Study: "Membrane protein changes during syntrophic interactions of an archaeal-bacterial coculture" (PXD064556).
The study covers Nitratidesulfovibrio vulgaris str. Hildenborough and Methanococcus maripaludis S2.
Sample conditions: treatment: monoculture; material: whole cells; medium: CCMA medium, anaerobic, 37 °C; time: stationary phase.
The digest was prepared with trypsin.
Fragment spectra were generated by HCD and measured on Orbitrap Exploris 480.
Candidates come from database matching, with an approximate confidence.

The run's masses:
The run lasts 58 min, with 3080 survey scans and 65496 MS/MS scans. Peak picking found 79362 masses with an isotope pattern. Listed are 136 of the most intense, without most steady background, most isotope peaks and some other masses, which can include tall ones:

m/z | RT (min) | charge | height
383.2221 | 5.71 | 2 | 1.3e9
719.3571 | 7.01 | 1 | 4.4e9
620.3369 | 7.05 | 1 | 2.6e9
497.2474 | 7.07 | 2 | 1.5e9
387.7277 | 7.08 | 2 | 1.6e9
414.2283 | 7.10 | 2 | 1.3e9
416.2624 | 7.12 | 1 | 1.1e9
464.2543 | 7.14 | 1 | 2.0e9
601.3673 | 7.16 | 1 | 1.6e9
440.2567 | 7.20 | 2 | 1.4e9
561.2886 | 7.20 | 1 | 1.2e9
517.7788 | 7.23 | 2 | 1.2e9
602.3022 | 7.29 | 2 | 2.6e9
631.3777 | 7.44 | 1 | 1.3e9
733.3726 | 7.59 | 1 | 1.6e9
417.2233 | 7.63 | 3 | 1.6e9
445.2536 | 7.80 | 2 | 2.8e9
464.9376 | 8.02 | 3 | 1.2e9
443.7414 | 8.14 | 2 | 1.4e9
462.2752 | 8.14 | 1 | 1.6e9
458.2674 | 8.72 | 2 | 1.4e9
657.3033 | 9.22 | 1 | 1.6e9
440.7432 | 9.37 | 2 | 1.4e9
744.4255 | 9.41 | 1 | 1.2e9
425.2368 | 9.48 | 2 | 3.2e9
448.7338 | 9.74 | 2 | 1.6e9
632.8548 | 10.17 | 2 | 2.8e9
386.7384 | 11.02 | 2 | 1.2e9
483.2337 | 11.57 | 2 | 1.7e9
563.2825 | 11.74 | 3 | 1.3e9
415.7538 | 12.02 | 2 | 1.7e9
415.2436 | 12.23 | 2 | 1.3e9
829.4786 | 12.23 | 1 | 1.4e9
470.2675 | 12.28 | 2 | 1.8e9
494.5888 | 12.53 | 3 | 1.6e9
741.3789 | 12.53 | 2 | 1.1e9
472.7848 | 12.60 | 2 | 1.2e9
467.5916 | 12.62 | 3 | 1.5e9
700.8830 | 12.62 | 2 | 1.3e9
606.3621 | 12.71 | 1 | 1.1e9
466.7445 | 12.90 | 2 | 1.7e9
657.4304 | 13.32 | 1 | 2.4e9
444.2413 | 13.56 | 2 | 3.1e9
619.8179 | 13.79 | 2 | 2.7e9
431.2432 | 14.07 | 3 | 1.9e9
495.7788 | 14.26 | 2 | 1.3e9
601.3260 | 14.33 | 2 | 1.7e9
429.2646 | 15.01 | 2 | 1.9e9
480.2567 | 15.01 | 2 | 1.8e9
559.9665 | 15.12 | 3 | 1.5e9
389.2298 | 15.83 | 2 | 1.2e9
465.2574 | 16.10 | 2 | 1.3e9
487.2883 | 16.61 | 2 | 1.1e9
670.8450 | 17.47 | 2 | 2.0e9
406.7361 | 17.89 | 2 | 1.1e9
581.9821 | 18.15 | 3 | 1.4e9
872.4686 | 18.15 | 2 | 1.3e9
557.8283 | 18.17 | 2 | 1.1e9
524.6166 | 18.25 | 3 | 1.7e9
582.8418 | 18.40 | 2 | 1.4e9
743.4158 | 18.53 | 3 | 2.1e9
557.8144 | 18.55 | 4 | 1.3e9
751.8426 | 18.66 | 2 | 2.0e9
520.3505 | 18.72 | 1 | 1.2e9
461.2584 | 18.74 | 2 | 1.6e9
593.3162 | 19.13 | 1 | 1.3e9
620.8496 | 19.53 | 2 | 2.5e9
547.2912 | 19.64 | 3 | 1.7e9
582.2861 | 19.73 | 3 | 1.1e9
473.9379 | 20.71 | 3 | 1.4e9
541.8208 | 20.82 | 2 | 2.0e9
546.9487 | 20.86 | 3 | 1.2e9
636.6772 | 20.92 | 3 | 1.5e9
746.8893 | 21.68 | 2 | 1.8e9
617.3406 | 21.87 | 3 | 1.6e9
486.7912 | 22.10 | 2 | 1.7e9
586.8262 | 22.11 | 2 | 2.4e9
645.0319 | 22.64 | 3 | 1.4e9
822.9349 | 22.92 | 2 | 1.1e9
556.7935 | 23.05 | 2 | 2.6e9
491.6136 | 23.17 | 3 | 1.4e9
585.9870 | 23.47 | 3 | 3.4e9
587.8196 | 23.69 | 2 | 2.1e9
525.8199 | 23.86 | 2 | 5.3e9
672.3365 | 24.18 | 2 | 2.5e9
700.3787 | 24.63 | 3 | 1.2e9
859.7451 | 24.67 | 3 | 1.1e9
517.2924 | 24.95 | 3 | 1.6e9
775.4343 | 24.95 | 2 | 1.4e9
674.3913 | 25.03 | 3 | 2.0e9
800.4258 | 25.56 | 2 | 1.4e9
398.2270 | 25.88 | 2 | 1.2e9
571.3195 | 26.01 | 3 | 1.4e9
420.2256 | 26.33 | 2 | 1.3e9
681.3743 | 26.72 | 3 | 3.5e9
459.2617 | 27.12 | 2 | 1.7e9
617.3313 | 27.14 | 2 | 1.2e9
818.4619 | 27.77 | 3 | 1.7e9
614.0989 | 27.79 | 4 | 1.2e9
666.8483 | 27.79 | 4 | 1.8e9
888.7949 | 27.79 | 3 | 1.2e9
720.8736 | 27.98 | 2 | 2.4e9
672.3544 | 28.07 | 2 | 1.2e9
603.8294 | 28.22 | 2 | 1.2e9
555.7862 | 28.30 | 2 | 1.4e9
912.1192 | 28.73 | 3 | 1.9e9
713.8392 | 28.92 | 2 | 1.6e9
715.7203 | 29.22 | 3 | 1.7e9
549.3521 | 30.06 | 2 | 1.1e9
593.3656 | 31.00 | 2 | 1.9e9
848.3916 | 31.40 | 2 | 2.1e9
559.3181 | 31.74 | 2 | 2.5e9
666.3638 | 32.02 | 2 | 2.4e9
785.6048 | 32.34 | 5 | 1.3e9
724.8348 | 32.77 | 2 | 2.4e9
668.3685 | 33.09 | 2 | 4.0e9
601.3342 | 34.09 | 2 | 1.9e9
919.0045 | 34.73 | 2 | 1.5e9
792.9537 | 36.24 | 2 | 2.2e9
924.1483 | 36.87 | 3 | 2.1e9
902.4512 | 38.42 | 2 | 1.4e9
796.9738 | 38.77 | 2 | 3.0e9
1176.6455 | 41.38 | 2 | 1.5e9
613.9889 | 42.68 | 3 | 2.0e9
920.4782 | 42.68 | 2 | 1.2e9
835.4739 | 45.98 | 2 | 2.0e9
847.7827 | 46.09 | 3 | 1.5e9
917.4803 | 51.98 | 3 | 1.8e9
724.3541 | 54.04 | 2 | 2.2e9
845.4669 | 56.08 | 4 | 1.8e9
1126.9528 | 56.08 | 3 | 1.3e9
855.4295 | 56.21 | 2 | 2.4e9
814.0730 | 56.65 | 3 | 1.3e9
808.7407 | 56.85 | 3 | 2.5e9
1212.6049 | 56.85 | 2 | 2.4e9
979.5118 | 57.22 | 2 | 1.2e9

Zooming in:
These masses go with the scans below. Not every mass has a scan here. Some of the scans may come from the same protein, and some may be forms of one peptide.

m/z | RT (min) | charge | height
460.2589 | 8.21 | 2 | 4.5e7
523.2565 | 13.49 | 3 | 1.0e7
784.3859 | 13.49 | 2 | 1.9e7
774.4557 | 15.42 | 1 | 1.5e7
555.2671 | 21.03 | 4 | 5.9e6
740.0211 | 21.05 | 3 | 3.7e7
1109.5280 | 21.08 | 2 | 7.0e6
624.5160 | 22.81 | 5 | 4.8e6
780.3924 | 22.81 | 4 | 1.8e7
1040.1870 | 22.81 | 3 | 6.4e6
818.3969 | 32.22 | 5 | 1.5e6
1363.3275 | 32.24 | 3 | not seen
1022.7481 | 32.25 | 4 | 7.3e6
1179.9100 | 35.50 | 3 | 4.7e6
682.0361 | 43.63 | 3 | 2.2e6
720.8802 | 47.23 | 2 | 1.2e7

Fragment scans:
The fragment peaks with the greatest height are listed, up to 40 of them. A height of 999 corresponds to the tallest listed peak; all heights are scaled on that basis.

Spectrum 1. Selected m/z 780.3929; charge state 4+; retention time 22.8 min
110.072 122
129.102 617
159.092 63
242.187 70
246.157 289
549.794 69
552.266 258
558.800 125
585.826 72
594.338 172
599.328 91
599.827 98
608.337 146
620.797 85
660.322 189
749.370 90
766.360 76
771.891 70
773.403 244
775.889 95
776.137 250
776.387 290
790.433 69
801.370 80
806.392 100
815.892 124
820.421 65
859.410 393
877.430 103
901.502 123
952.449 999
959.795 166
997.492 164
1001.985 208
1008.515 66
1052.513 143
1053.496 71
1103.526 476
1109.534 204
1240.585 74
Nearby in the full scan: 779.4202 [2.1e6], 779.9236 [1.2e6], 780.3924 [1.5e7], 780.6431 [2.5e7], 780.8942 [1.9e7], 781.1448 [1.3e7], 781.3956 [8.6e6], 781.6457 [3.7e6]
Peptide call: KLESSDLKNTVWSVQYHPEAGPGPHDAR (confidence 50%); KIESSDLKNTVWSVQYHPEAGPGPHDAR (confidence 50%)
The sequence fits with Ile and with Leu.
Source protein: Carbamoyl phosphate synthase small chain (carA, Q6LWW5)
Annotation for the leading candidate: {"246.157": "y2", "749.370": "y7", "806.392": "y8", "877.430": "y9", "1103.526": "y11", "552.266": "y11 2+", "1240.585": "y12", "620.797": "y12 2+", "766.360": "y14 2+", "815.892": "y15 2+", "859.410": "y16 2+", "952.449": "y17 2+", "1001.985": "y18 2+", "1052.513": "y19 2+", "1109.534": "y20 2+", "820.421": "y22 3+", "959.795": "y26 3+", "997.492": "y27 3+", "242.187": "b2", "660.322": "b6", "773.403": "b7", "901.502": "b8", "558.800": "b10 2+", "608.337": "b11 2+", "1008.515": "b17 2+", "549.794": "b10-H2O 2+", "599.328": "b11-H2O 2+", "599.827": "b11-NH3 2+", "775.889": "parent-H2O 4+", "776.137": "parent-NH3 4+", "110.072": "imm(H)", "159.092": "imm(W)", "776.387": "parent-NH3 4+ isotope"}

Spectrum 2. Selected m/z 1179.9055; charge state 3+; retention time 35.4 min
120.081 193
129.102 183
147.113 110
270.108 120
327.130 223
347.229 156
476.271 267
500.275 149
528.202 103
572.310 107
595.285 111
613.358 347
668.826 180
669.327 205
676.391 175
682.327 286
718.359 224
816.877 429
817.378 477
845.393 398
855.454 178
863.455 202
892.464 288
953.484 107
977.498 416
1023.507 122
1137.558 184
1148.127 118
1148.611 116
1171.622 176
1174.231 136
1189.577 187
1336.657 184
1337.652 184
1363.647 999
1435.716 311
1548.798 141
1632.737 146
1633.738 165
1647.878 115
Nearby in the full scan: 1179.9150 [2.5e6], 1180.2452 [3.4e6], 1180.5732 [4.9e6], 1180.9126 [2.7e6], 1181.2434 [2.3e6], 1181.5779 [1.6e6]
Peptide call: KEEIISYNPDFVLVSNGPGDPENMSETVETVK (confidence 99%)
Source protein: Carbamoyl phosphate synthase small chain (carA, Q6LWW5)
Annotation: {"147.113": "y1", "347.229": "y3", "476.271": "y4", "676.391": "y6", "892.464": "y8", "1023.507": "y9", "1137.558": "y10", "1363.647": "y12", "682.327": "y12 2+", "1632.737": "y15", "816.877": "y15 2+", "845.393": "y16 2+", "500.275": "b4", "613.358": "b5", "863.455": "b7", "977.498": "b8", "1189.577": "b10", "1336.657": "b11", "668.826": "b11 2+", "1435.716": "b12", "718.359": "b12 2+", "1548.798": "b13", "1647.878": "b14", "953.484": "b17 2+", "129.102": "y1-H2O", "1174.231": "parent-NH3 3+", "270.108": "PGD internal", "327.130": "NPD internal", "572.310": "PDFVL internal", "120.081": "imm(F)", "669.327": "b11 2+ isotope", "817.378": "y15 2+ isotope", "1337.652": "b11 isotope", "1633.738": "y15 isotope"}

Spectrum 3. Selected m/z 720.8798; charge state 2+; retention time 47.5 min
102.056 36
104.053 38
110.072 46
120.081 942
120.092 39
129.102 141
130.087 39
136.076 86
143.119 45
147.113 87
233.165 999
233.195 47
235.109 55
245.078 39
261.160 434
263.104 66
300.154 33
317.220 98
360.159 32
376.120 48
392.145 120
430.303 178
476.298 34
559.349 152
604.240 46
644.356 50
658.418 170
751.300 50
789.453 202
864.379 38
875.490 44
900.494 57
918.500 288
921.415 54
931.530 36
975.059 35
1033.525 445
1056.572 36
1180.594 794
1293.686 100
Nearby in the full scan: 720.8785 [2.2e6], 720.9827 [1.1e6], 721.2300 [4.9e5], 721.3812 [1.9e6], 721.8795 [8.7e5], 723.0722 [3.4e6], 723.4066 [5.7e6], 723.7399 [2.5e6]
Peptide call: FLFDEMVELGIK (confidence 99%)
Source protein: Carbamoyl phosphate synthase small chain (carA, Q6LWW5)
Annotation: {"147.113": "y1", "317.220": "y3", "430.303": "y4", "559.349": "y5", "658.418": "y6", "789.453": "y7", "918.500": "y8", "1033.525": "y9", "1180.594": "y10", "1293.686": "y11", "261.160": "b2", "129.102": "y1-H2O", "130.087": "y1-NH3", "900.494": "y8-H2O", "233.165": "a2", "235.109": "FD-CO internal", "245.078": "DE internal", "263.104": "FD internal", "300.154": "ELG internal", "360.159": "EMV internal", "376.120": "DEM internal", "392.145": "FDE internal", "102.056": "imm(E)", "104.053": "imm(M)", "120.081": "imm(F)"}

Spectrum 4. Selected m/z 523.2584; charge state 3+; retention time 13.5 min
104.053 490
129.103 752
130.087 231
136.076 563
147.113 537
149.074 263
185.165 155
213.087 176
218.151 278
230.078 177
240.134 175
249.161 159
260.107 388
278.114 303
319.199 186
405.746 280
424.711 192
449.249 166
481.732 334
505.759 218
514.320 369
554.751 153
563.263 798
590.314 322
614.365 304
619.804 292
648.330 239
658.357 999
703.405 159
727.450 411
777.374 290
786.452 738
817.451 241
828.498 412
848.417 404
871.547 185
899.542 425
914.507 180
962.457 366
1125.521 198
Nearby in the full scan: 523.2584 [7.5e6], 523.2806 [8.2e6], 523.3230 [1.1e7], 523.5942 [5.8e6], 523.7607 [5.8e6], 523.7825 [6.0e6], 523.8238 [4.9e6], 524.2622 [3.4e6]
Peptide call: ETVIYNAEDEKTR (confidence 99%)
Source protein: Carbamoyl phosphate synthase small chain (carA, Q6LWW5)
Annotation: {"648.330": "y5", "777.374": "y6", "848.417": "y7", "424.711": "y7 2+", "962.457": "y8", "481.732": "y8 2+", "1125.521": "y9", "563.263": "y9 2+", "619.804": "y10 2+", "554.751": "y9-NH3 2+", "213.087": "b2-H2O", "136.076": "imm(Y)"}
Looks chimeric with: RAVISSLTAK [z=2] - y1 147.113, y2 218.151, y3 319.199, b6 614.365, b7 727.450, b8 828.498

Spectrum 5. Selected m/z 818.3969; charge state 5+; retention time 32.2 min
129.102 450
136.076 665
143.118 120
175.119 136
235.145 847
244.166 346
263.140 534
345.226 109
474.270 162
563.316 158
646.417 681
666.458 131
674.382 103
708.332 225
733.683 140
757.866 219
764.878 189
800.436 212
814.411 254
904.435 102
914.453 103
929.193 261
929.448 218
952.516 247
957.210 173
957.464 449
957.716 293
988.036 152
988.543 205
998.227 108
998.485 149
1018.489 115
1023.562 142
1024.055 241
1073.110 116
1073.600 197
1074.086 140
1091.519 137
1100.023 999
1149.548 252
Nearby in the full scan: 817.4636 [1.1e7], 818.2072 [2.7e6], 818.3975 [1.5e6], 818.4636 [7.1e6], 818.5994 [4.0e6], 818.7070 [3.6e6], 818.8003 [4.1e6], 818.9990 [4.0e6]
Peptide call: VYITSQNHGFATDDKIVPAGSELMHMNLNDDTVEGIR (confidence 45%); VYLTSQNHGFATDDKIVPAGSELMHMNLNDDTVEGIR (confidence 45%)
The sequence fits with Ile and with Leu.
Source protein: Carbamoyl phosphate synthase small chain (carA, Q6LWW5)
Annotation for the leading candidate: {"175.119": "y1", "345.226": "y3", "474.270": "y4", "674.382": "y6", "904.435": "y8", "1018.489": "y9", "1100.023": "y20 2+", "733.683": "y20 3+", "1149.548": "y21 2+", "957.464": "y26 3+", "263.140": "b2", "1091.519": "y20-NH3 2+", "235.145": "a2", "136.076": "imm(Y)"}

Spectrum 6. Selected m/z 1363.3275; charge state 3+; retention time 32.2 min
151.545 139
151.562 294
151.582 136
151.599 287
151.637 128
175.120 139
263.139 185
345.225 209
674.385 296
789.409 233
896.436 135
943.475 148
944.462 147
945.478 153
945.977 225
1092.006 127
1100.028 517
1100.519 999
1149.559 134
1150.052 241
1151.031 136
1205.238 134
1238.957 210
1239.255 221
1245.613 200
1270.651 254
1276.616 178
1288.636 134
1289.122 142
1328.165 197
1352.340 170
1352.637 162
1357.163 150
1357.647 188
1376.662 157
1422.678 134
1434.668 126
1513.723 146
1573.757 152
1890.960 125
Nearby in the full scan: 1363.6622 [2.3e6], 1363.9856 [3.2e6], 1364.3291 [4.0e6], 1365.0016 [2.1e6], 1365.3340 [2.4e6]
Peptide call: VYITSQNHGFATDDKIVPAGSELMHMNLNDDTVEGIR (confidence 45%); VYLTSQNHGFATDDKIVPAGSELMHMNLNDDTVEGIR (confidence 45%)
The sequence fits with Ile and with Leu.
Source protein: Carbamoyl phosphate synthase small chain (carA, Q6LWW5)
Annotation for the leading candidate: {"175.120": "y1", "345.225": "y3", "674.385": "y6", "789.409": "y7", "1245.613": "y11", "1376.662": "y12", "1513.723": "y13", "1100.028": "y20 2+", "1149.559": "y21 2+", "263.139": "b2", "943.475": "b8", "1434.668": "b13", "945.478": "b17 2+", "1357.647": "parent-NH3 3+", "945.977": "b17 2+ isotope", "1150.052": "y21 2+ isotope"}

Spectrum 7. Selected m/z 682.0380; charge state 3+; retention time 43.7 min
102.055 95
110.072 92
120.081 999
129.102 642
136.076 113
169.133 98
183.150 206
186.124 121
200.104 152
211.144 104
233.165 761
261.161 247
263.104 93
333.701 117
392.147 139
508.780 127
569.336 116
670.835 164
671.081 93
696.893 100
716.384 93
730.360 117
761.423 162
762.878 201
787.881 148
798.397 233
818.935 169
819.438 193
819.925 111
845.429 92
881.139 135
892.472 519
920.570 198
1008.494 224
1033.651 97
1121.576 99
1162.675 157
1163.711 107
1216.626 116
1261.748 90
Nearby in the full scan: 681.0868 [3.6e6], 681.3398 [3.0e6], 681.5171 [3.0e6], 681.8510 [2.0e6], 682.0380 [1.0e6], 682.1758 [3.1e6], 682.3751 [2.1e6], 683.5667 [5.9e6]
Compared with scan 3, this peptide measures about 603.35 Da heavier. Recurring here: scan 3's b2. Moved by the same mass: scan 3's y3 to 920.570 (y8 here), y4 to 1033.651 (y9 here), y5 to 1162.675 (y10 here), y6 to 1261.748 (y11 here).
Peptide call: FLFDEMVELGIKFKAEK (confidence 99%)
Source protein: Carbamoyl phosphate synthase small chain (carA, Q6LWW5)
Annotation: {"920.570": "y8", "1033.651": "y9", "1162.675": "y10", "1261.748": "y11", "696.893": "y12 2+", "761.423": "y13 2+", "818.935": "y14 2+", "892.472": "y15 2+", "261.161": "b2", "129.102": "y1-H2O", "233.165": "a2", "263.104": "FD internal", "392.147": "FDE internal", "102.055": "imm(E)", "120.081": "imm(F)", "819.438": "y14 2+ isotope"}

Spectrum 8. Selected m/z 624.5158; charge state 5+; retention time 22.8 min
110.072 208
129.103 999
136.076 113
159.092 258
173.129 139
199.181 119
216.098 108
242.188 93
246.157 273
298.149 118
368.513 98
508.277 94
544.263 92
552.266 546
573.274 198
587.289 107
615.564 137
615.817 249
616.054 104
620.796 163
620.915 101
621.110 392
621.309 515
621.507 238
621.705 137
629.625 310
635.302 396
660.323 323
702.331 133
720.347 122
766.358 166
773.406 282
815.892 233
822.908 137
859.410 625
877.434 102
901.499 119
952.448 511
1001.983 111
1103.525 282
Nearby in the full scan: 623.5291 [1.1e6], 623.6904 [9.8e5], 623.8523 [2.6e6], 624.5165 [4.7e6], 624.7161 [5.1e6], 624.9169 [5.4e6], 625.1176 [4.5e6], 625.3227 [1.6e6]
Peptide call: KLESSDLKNTVWSVQYHPEAGPGPHDAR (confidence 50%); KIESSDLKNTVWSVQYHPEAGPGPHDAR (confidence 50%)
The sequence fits with Ile and with Leu.
Source protein: Carbamoyl phosphate synthase small chain (carA, Q6LWW5)
Annotation for the leading candidate: {"246.157": "y2", "298.149": "y5 2+", "877.434": "y9", "1103.525": "y11", "552.266": "y11 2+", "368.513": "y11 3+", "620.796": "y12 2+", "702.331": "y13 2+", "766.358": "y14 2+", "815.892": "y15 2+", "544.263": "y15 3+", "859.410": "y16 2+", "573.274": "y16 3+", "952.448": "y17 2+", "635.302": "y17 3+", "1001.983": "y18 2+", "242.188": "b2", "660.323": "b6", "773.406": "b7", "901.499": "b8", "508.277": "b9 2+", "620.915": "parent-H2O 5+", "621.110": "parent-NH3 5+", "216.098": "NT internal", "110.072": "imm(H)", "136.076": "imm(Y)", "159.092": "imm(W)", "621.309": "parent-NH3 5+ isotope", "621.507": "parent-NH3 5+ 2nd isotope", "621.705": "parent-NH3 5+ 3rd isotope"}

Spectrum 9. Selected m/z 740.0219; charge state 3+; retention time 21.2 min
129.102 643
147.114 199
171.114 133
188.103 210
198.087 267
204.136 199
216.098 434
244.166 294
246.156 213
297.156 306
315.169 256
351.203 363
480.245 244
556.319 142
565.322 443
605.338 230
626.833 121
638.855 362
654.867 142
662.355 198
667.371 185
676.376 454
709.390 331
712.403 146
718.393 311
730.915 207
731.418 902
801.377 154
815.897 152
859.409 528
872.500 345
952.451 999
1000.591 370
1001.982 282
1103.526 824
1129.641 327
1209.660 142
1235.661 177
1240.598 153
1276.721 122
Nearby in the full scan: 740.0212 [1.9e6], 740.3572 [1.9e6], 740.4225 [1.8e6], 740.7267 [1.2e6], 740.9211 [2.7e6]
Peptide call: NTVWSVQYHPEAGPGPHDAR (confidence 90%)
Source protein: Carbamoyl phosphate synthase small chain (carA, Q6LWW5)
Annotation: {"246.156": "y2", "1103.526": "y11", "1240.598": "y12", "815.897": "y15 2+", "859.409": "y16 2+", "952.451": "y17 2+", "1001.982": "y18 2+", "216.098": "b2", "315.169": "b3", "198.087": "b2-H2O", "297.156": "b3-H2O", "188.103": "a2"}
Looks chimeric with: RVYSVGPLKEFGK [z=2] - y1 147.114, y2 204.136, y3 351.203, y4 480.245, b8 872.500, b9 1000.591, b10 1129.641

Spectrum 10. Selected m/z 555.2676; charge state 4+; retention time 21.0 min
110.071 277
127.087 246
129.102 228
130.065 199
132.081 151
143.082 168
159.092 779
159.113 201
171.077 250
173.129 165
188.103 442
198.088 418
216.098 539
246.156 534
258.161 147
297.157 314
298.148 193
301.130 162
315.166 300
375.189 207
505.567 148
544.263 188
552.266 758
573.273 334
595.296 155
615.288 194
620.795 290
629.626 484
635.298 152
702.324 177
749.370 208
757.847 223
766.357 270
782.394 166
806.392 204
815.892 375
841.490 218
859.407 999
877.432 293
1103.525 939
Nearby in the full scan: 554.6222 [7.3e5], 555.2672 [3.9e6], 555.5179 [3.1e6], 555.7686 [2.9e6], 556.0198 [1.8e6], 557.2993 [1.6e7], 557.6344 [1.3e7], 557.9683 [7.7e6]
Same neutral mass as scan 9, in a different charge state and at about the same time. Shared peaks include scan 9's b2, b3, y2, y11, y15 2+ and y16 2+.
Peptide call: NTVWSVQYHPEAGPGPHDAR (confidence 99%)
Source protein: Carbamoyl phosphate synthase small chain (carA, Q6LWW5)
Annotation: {"246.156": "y2", "595.296": "y5", "298.148": "y5 2+", "749.370": "y7", "375.189": "y7 2+", "806.392": "y8", "877.432": "y9", "1103.525": "y11", "552.266": "y11 2+", "620.795": "y12 2+", "702.324": "y13 2+", "766.357": "y14 2+", "815.892": "y15 2+", "544.263": "y15 3+", "859.407": "y16 2+", "573.273": "y16 3+", "635.298": "y17 3+", "216.098": "b2", "315.166": "b3", "757.847": "y14-NH3 2+", "198.088": "b2-H2O", "297.157": "b3-H2O", "188.103": "a2", "301.130": "YH internal", "110.071": "imm(H)", "159.092": "imm(W)"}

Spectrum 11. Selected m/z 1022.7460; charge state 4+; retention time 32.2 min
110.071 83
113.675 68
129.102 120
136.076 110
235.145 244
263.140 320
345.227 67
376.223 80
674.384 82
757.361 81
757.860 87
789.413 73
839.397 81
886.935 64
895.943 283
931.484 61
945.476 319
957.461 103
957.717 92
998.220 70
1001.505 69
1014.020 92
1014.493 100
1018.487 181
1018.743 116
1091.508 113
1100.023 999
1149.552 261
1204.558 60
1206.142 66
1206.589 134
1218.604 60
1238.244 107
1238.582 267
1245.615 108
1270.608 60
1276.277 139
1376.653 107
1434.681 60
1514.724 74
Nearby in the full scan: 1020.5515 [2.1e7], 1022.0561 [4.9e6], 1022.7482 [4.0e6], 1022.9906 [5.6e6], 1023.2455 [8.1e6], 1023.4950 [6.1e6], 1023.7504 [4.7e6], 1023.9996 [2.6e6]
Peptide call: VYITSQNHGFATDDKIVPAGSELMHMNLNDDTVEGIR (confidence 45%); VYLTSQNHGFATDDKIVPAGSELMHMNLNDDTVEGIR (confidence 45%)
The sequence fits with Ile and with Leu.
Source protein: Carbamoyl phosphate synthase small chain (carA, Q6LWW5)
Annotation for the leading candidate: {"345.227": "y3", "674.384": "y6", "789.413": "y7", "1018.487": "y9", "1245.615": "y11", "1376.653": "y12", "757.361": "y13 2+", "1100.023": "y20 2+", "1149.552": "y21 2+", "957.461": "y26 3+", "1204.558": "y33 3+", "1238.244": "y34 3+", "263.140": "b2", "376.223": "b3", "1218.604": "b11", "1434.681": "b13", "839.397": "b15 2+", "895.943": "b16 2+", "945.476": "b17 2+", "1091.508": "y20-NH3 2+", "886.935": "b16-H2O 2+", "235.145": "a2", "110.071": "imm(H)", "136.076": "imm(Y)", "757.860": "y13 2+ isotope", "1238.582": "y34 3+ isotope"}

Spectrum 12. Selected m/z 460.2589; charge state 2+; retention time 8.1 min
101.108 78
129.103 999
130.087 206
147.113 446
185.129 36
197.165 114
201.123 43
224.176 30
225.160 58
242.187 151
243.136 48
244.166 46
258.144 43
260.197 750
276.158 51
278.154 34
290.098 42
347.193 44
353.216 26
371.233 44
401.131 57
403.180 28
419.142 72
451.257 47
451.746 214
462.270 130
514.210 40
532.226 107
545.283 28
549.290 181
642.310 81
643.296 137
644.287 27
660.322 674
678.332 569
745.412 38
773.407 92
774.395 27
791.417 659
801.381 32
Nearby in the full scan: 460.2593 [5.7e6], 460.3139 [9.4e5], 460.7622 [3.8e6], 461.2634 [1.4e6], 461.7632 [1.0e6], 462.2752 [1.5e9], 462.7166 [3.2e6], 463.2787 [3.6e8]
Peptide call: KLESSDLK (confidence 50%); KIESSDLK (confidence 50%)
The sequence fits with Ile and with Leu.
Source protein: Carbamoyl phosphate synthase small chain (carA, Q6LWW5)
Annotation for the leading candidate: {"147.113": "y1", "260.197": "y2", "549.290": "y5", "678.332": "y6", "791.417": "y7", "242.187": "b2", "371.233": "b3", "660.322": "b6", "773.407": "b7", "129.103": "y1-H2O", "130.087": "y1-NH3", "774.395": "y7-NH3", "224.176": "b2-H2O", "225.160": "b2-NH3", "353.216": "b3-H2O", "642.310": "b6-H2O", "643.296": "b6-NH3", "101.108": "a1", "745.412": "a7", "451.257": "parent-H2O 2+", "451.746": "parent-NH3 2+", "243.136": "LE internal", "290.098": "SSD internal", "403.180": "SSDL internal", "419.142": "ESSD internal"}

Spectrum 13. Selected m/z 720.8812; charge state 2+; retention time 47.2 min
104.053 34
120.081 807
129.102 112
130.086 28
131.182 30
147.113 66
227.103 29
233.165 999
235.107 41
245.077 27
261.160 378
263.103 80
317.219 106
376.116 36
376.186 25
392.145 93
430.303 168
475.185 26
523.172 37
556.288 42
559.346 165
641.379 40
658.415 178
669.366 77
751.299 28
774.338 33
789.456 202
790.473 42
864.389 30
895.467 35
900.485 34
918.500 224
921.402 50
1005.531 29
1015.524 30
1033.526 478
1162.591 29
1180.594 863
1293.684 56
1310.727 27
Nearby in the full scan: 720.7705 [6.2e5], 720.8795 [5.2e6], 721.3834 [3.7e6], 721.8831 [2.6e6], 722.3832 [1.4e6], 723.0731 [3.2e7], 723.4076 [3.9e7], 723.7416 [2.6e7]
Same precursor as scan 3 and at about the same time. Recurring here: scan 3's y4, y5, y6, y7, y8, y9, y10 and y11.
Peptide call: FLFDEMVELGIK (confidence 99%)
Source protein: Carbamoyl phosphate synthase small chain (carA, Q6LWW5)
Annotation: {"147.113": "y1", "317.219": "y3", "430.303": "y4", "559.346": "y5", "658.415": "y6", "789.456": "y7", "918.500": "y8", "1033.526": "y9", "1180.594": "y10", "1293.684": "y11", "261.160": "b2", "129.102": "y1-H2O", "130.086": "y1-NH3", "900.485": "y8-H2O", "1015.524": "y9-H2O", "1162.591": "y10-H2O", "864.389": "b7-H2O", "233.165": "a2", "235.107": "FD-CO internal", "245.077": "DE internal", "263.103": "FD internal", "376.116": "DEM internal", "376.186": "LFD internal", "392.145": "FDE internal", "475.185": "DEMV internal", "104.053": "imm(M)", "120.081": "imm(F)"}

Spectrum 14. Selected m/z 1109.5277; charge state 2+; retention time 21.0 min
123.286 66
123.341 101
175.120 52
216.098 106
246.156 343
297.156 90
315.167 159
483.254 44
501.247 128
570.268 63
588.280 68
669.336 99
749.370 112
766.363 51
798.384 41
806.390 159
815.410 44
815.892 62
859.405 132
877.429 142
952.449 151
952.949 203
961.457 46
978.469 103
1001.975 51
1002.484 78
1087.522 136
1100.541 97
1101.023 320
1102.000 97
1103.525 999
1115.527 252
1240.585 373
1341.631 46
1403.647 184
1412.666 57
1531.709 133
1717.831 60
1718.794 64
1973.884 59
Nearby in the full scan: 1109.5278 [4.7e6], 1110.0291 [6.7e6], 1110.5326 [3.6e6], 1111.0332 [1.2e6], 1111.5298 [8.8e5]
Same neutral mass as scan 10, in a different charge state and at about the same time. The peaks in common include that scan's y2, y7, y8, y9, y11, y14 2+, y15 2+ and y16 2+.
Peptide call: NTVWSVQYHPEAGPGPHDAR (confidence 99%)
Source protein: Carbamoyl phosphate synthase small chain (carA, Q6LWW5)
Annotation: {"175.120": "y1", "246.156": "y2", "749.370": "y7", "806.390": "y8", "877.429": "y9", "1103.525": "y11", "1240.585": "y12", "1403.647": "y13", "1531.709": "y14", "766.363": "y14 2+", "815.892": "y15 2+", "859.405": "y16 2+", "952.449": "y17 2+", "1001.975": "y18 2+", "216.098": "b2", "315.167": "b3", "501.247": "b4", "588.280": "b5", "815.410": "b7", "978.469": "b8", "1115.527": "b9", "1341.631": "b11", "1412.666": "b12", "297.156": "b3-H2O", "570.268": "b5-H2O", "669.336": "b6-H2O", "798.384": "b7-NH3", "1101.023": "parent-NH3 2+", "952.949": "y17 2+ isotope", "1002.484": "y18 2+ isotope"}

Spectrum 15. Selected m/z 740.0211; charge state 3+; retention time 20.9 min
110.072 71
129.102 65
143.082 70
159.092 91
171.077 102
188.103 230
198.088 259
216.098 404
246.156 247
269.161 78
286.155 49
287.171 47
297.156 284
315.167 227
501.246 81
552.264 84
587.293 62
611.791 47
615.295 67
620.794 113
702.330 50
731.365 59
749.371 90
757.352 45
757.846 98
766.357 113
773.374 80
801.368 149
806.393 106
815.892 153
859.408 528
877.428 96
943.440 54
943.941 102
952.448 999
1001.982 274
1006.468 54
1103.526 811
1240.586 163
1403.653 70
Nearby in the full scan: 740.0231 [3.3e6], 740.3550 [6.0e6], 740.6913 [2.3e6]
Same neutral mass as scan 10, at another charge and at about the same time. Shared peaks include that scan's y9, y11, y11 2+, y12 2+, y13 2+, y14 2+, y15 2+ and y16 2+.
Peptide call: NTVWSVQYHPEAGPGPHDAR (confidence 99%)
Source protein: Carbamoyl phosphate synthase small chain (carA, Q6LWW5)
Annotation: {"246.156": "y2", "749.371": "y7", "806.393": "y8", "877.428": "y9", "1006.468": "y10", "1103.526": "y11", "552.264": "y11 2+", "1240.586": "y12", "620.794": "y12 2+", "1403.653": "y13", "702.330": "y13 2+", "766.357": "y14 2+", "815.892": "y15 2+", "859.408": "y16 2+", "952.448": "y17 2+", "1001.982": "y18 2+", "216.098": "b2", "315.167": "b3", "501.246": "b4", "731.365": "y7-H2O", "611.791": "y12-H2O 2+", "757.352": "y14-H2O 2+", "757.846": "y14-NH3 2+", "943.440": "y17-H2O 2+", "943.941": "y17-NH3 2+", "198.088": "b2-H2O", "297.156": "b3-H2O", "188.103": "a2", "287.171": "a3", "286.155": "VW internal", "110.072": "imm(H)", "159.092": "imm(W)"}

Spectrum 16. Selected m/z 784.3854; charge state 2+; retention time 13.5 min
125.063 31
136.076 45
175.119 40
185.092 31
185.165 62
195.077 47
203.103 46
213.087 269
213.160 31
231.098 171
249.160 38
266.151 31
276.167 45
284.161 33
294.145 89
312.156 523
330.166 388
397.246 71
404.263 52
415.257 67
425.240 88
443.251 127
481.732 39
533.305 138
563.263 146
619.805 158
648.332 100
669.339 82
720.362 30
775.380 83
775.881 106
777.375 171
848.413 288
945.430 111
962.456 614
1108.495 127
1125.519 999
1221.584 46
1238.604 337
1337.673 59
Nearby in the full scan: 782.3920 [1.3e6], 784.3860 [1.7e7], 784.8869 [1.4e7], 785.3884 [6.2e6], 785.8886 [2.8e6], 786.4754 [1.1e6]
Same neutral mass as scan 4, in a different charge state and at about the same time. The peaks in common include scan 4's y5, y6, y7, y8, y8 2+, y9, y9 2+ and y10 2+.
Peptide call: ETVIYNAEDEKTR (confidence 99%)
Source protein: Carbamoyl phosphate synthase small chain (carA, Q6LWW5)
Annotation: {"175.119": "y1", "276.167": "y2", "404.263": "y3", "533.305": "y4", "648.332": "y5", "777.375": "y6", "848.413": "y7", "962.456": "y8", "481.732": "y8 2+", "1125.519": "y9", "563.263": "y9 2+", "1238.604": "y10", "619.805": "y10 2+", "1337.673": "y11", "669.339": "y11 2+", "231.098": "b2", "330.166": "b3", "443.251": "b4", "720.362": "b6", "945.430": "y8-NH3", "1108.495": "y9-NH3", "1221.584": "y10-NH3", "213.087": "b2-H2O", "312.156": "b3-H2O", "425.240": "b4-H2O", "203.103": "a2", "415.257": "a4", "775.380": "parent-H2O 2+", "185.165": "VI-CO internal", "213.160": "VI internal", "136.076": "imm(Y)", "775.881": "parent-H2O 2+ isotope"}

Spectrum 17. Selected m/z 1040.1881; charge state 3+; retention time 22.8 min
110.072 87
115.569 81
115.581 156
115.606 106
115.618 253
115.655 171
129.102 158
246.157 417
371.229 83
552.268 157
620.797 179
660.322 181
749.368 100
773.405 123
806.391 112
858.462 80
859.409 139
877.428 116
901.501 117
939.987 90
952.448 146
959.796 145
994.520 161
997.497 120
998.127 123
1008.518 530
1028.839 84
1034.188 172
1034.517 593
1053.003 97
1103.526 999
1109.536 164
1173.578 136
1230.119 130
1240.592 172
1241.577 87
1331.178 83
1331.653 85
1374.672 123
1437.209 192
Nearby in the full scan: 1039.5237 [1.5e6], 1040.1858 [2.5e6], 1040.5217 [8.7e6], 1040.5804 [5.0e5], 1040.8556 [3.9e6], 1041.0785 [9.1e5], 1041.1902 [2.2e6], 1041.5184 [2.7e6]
Peptide call: KLESSDLKNTVWSVQYHPEAGPGPHDAR (confidence 45%); KIESSDLKNTVWSVQYHPEAGPGPHDAR (confidence 45%)
The sequence fits with Ile and with Leu.
Source protein: Carbamoyl phosphate synthase small chain (carA, Q6LWW5)
Annotation for the leading candidate: {"246.157": "y2", "749.368": "y7", "806.391": "y8", "877.428": "y9", "1103.526": "y11", "552.268": "y11 2+", "1240.592": "y12", "620.797": "y12 2+", "859.409": "y16 2+", "952.448": "y17 2+", "1109.536": "y20 2+", "1173.578": "y21 2+", "1230.119": "y22 2+", "1374.672": "y25 2+", "959.796": "y26 3+", "371.229": "b3", "660.322": "b6", "773.405": "b7", "901.501": "b8", "858.462": "b15 2+", "939.987": "b16 2+", "1008.518": "b17 2+", "1437.209": "b26 2+", "1034.188": "parent-H2O 3+", "1034.517": "parent-NH3 3+", "110.072": "imm(H)"}

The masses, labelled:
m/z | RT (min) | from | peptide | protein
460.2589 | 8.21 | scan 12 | KLESSDLK (I or L uncertain) | carA
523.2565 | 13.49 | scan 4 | ETVIYNAEDEKTR | carA
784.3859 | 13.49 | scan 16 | ETVIYNAEDEKTR | carA
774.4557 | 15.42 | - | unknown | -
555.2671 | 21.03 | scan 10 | NTVWSVQYHPEAGPGPHDAR | carA
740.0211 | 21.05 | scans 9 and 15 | NTVWSVQYHPEAGPGPHDAR | carA
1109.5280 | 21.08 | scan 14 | NTVWSVQYHPEAGPGPHDAR | carA
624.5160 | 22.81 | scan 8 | KLESSDLKNTVWSVQYHPEAGPGPHDAR (I or L uncertain) | carA
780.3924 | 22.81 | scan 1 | KLESSDLKNTVWSVQYHPEAGPGPHDAR (I or L uncertain) | carA
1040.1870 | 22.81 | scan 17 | KLESSDLKNTVWSVQYHPEAGPGPHDAR (I or L uncertain) | carA
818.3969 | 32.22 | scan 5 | VYITSQNHGFATDDKIVPAGSELMHMNLNDDTVEGIR (I or L uncertain) | carA
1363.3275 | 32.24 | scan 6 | VYITSQNHGFATDDKIVPAGSELMHMNLNDDTVEGIR (I or L uncertain) | carA
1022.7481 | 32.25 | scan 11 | VYITSQNHGFATDDKIVPAGSELMHMNLNDDTVEGIR (I or L uncertain) | carA
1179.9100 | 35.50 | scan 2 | KEEIISYNPDFVLVSNGPGDPENMSETVETVK | carA
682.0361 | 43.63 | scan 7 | FLFDEMVELGIKFKAEK | carA
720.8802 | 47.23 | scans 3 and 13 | FLFDEMVELGIK | carA

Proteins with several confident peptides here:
- Scans 1, 2, 3, 4, 5, 6, 7, 8, 9, 10, 11, 12, 13, 14, 15, 16 and 17: 8 peptides of Carbamoyl phosphate synthase small chain (carA, Q6LWW5). These scans cover residues 160-172, 204-235 and 283-364 of its 366 residues.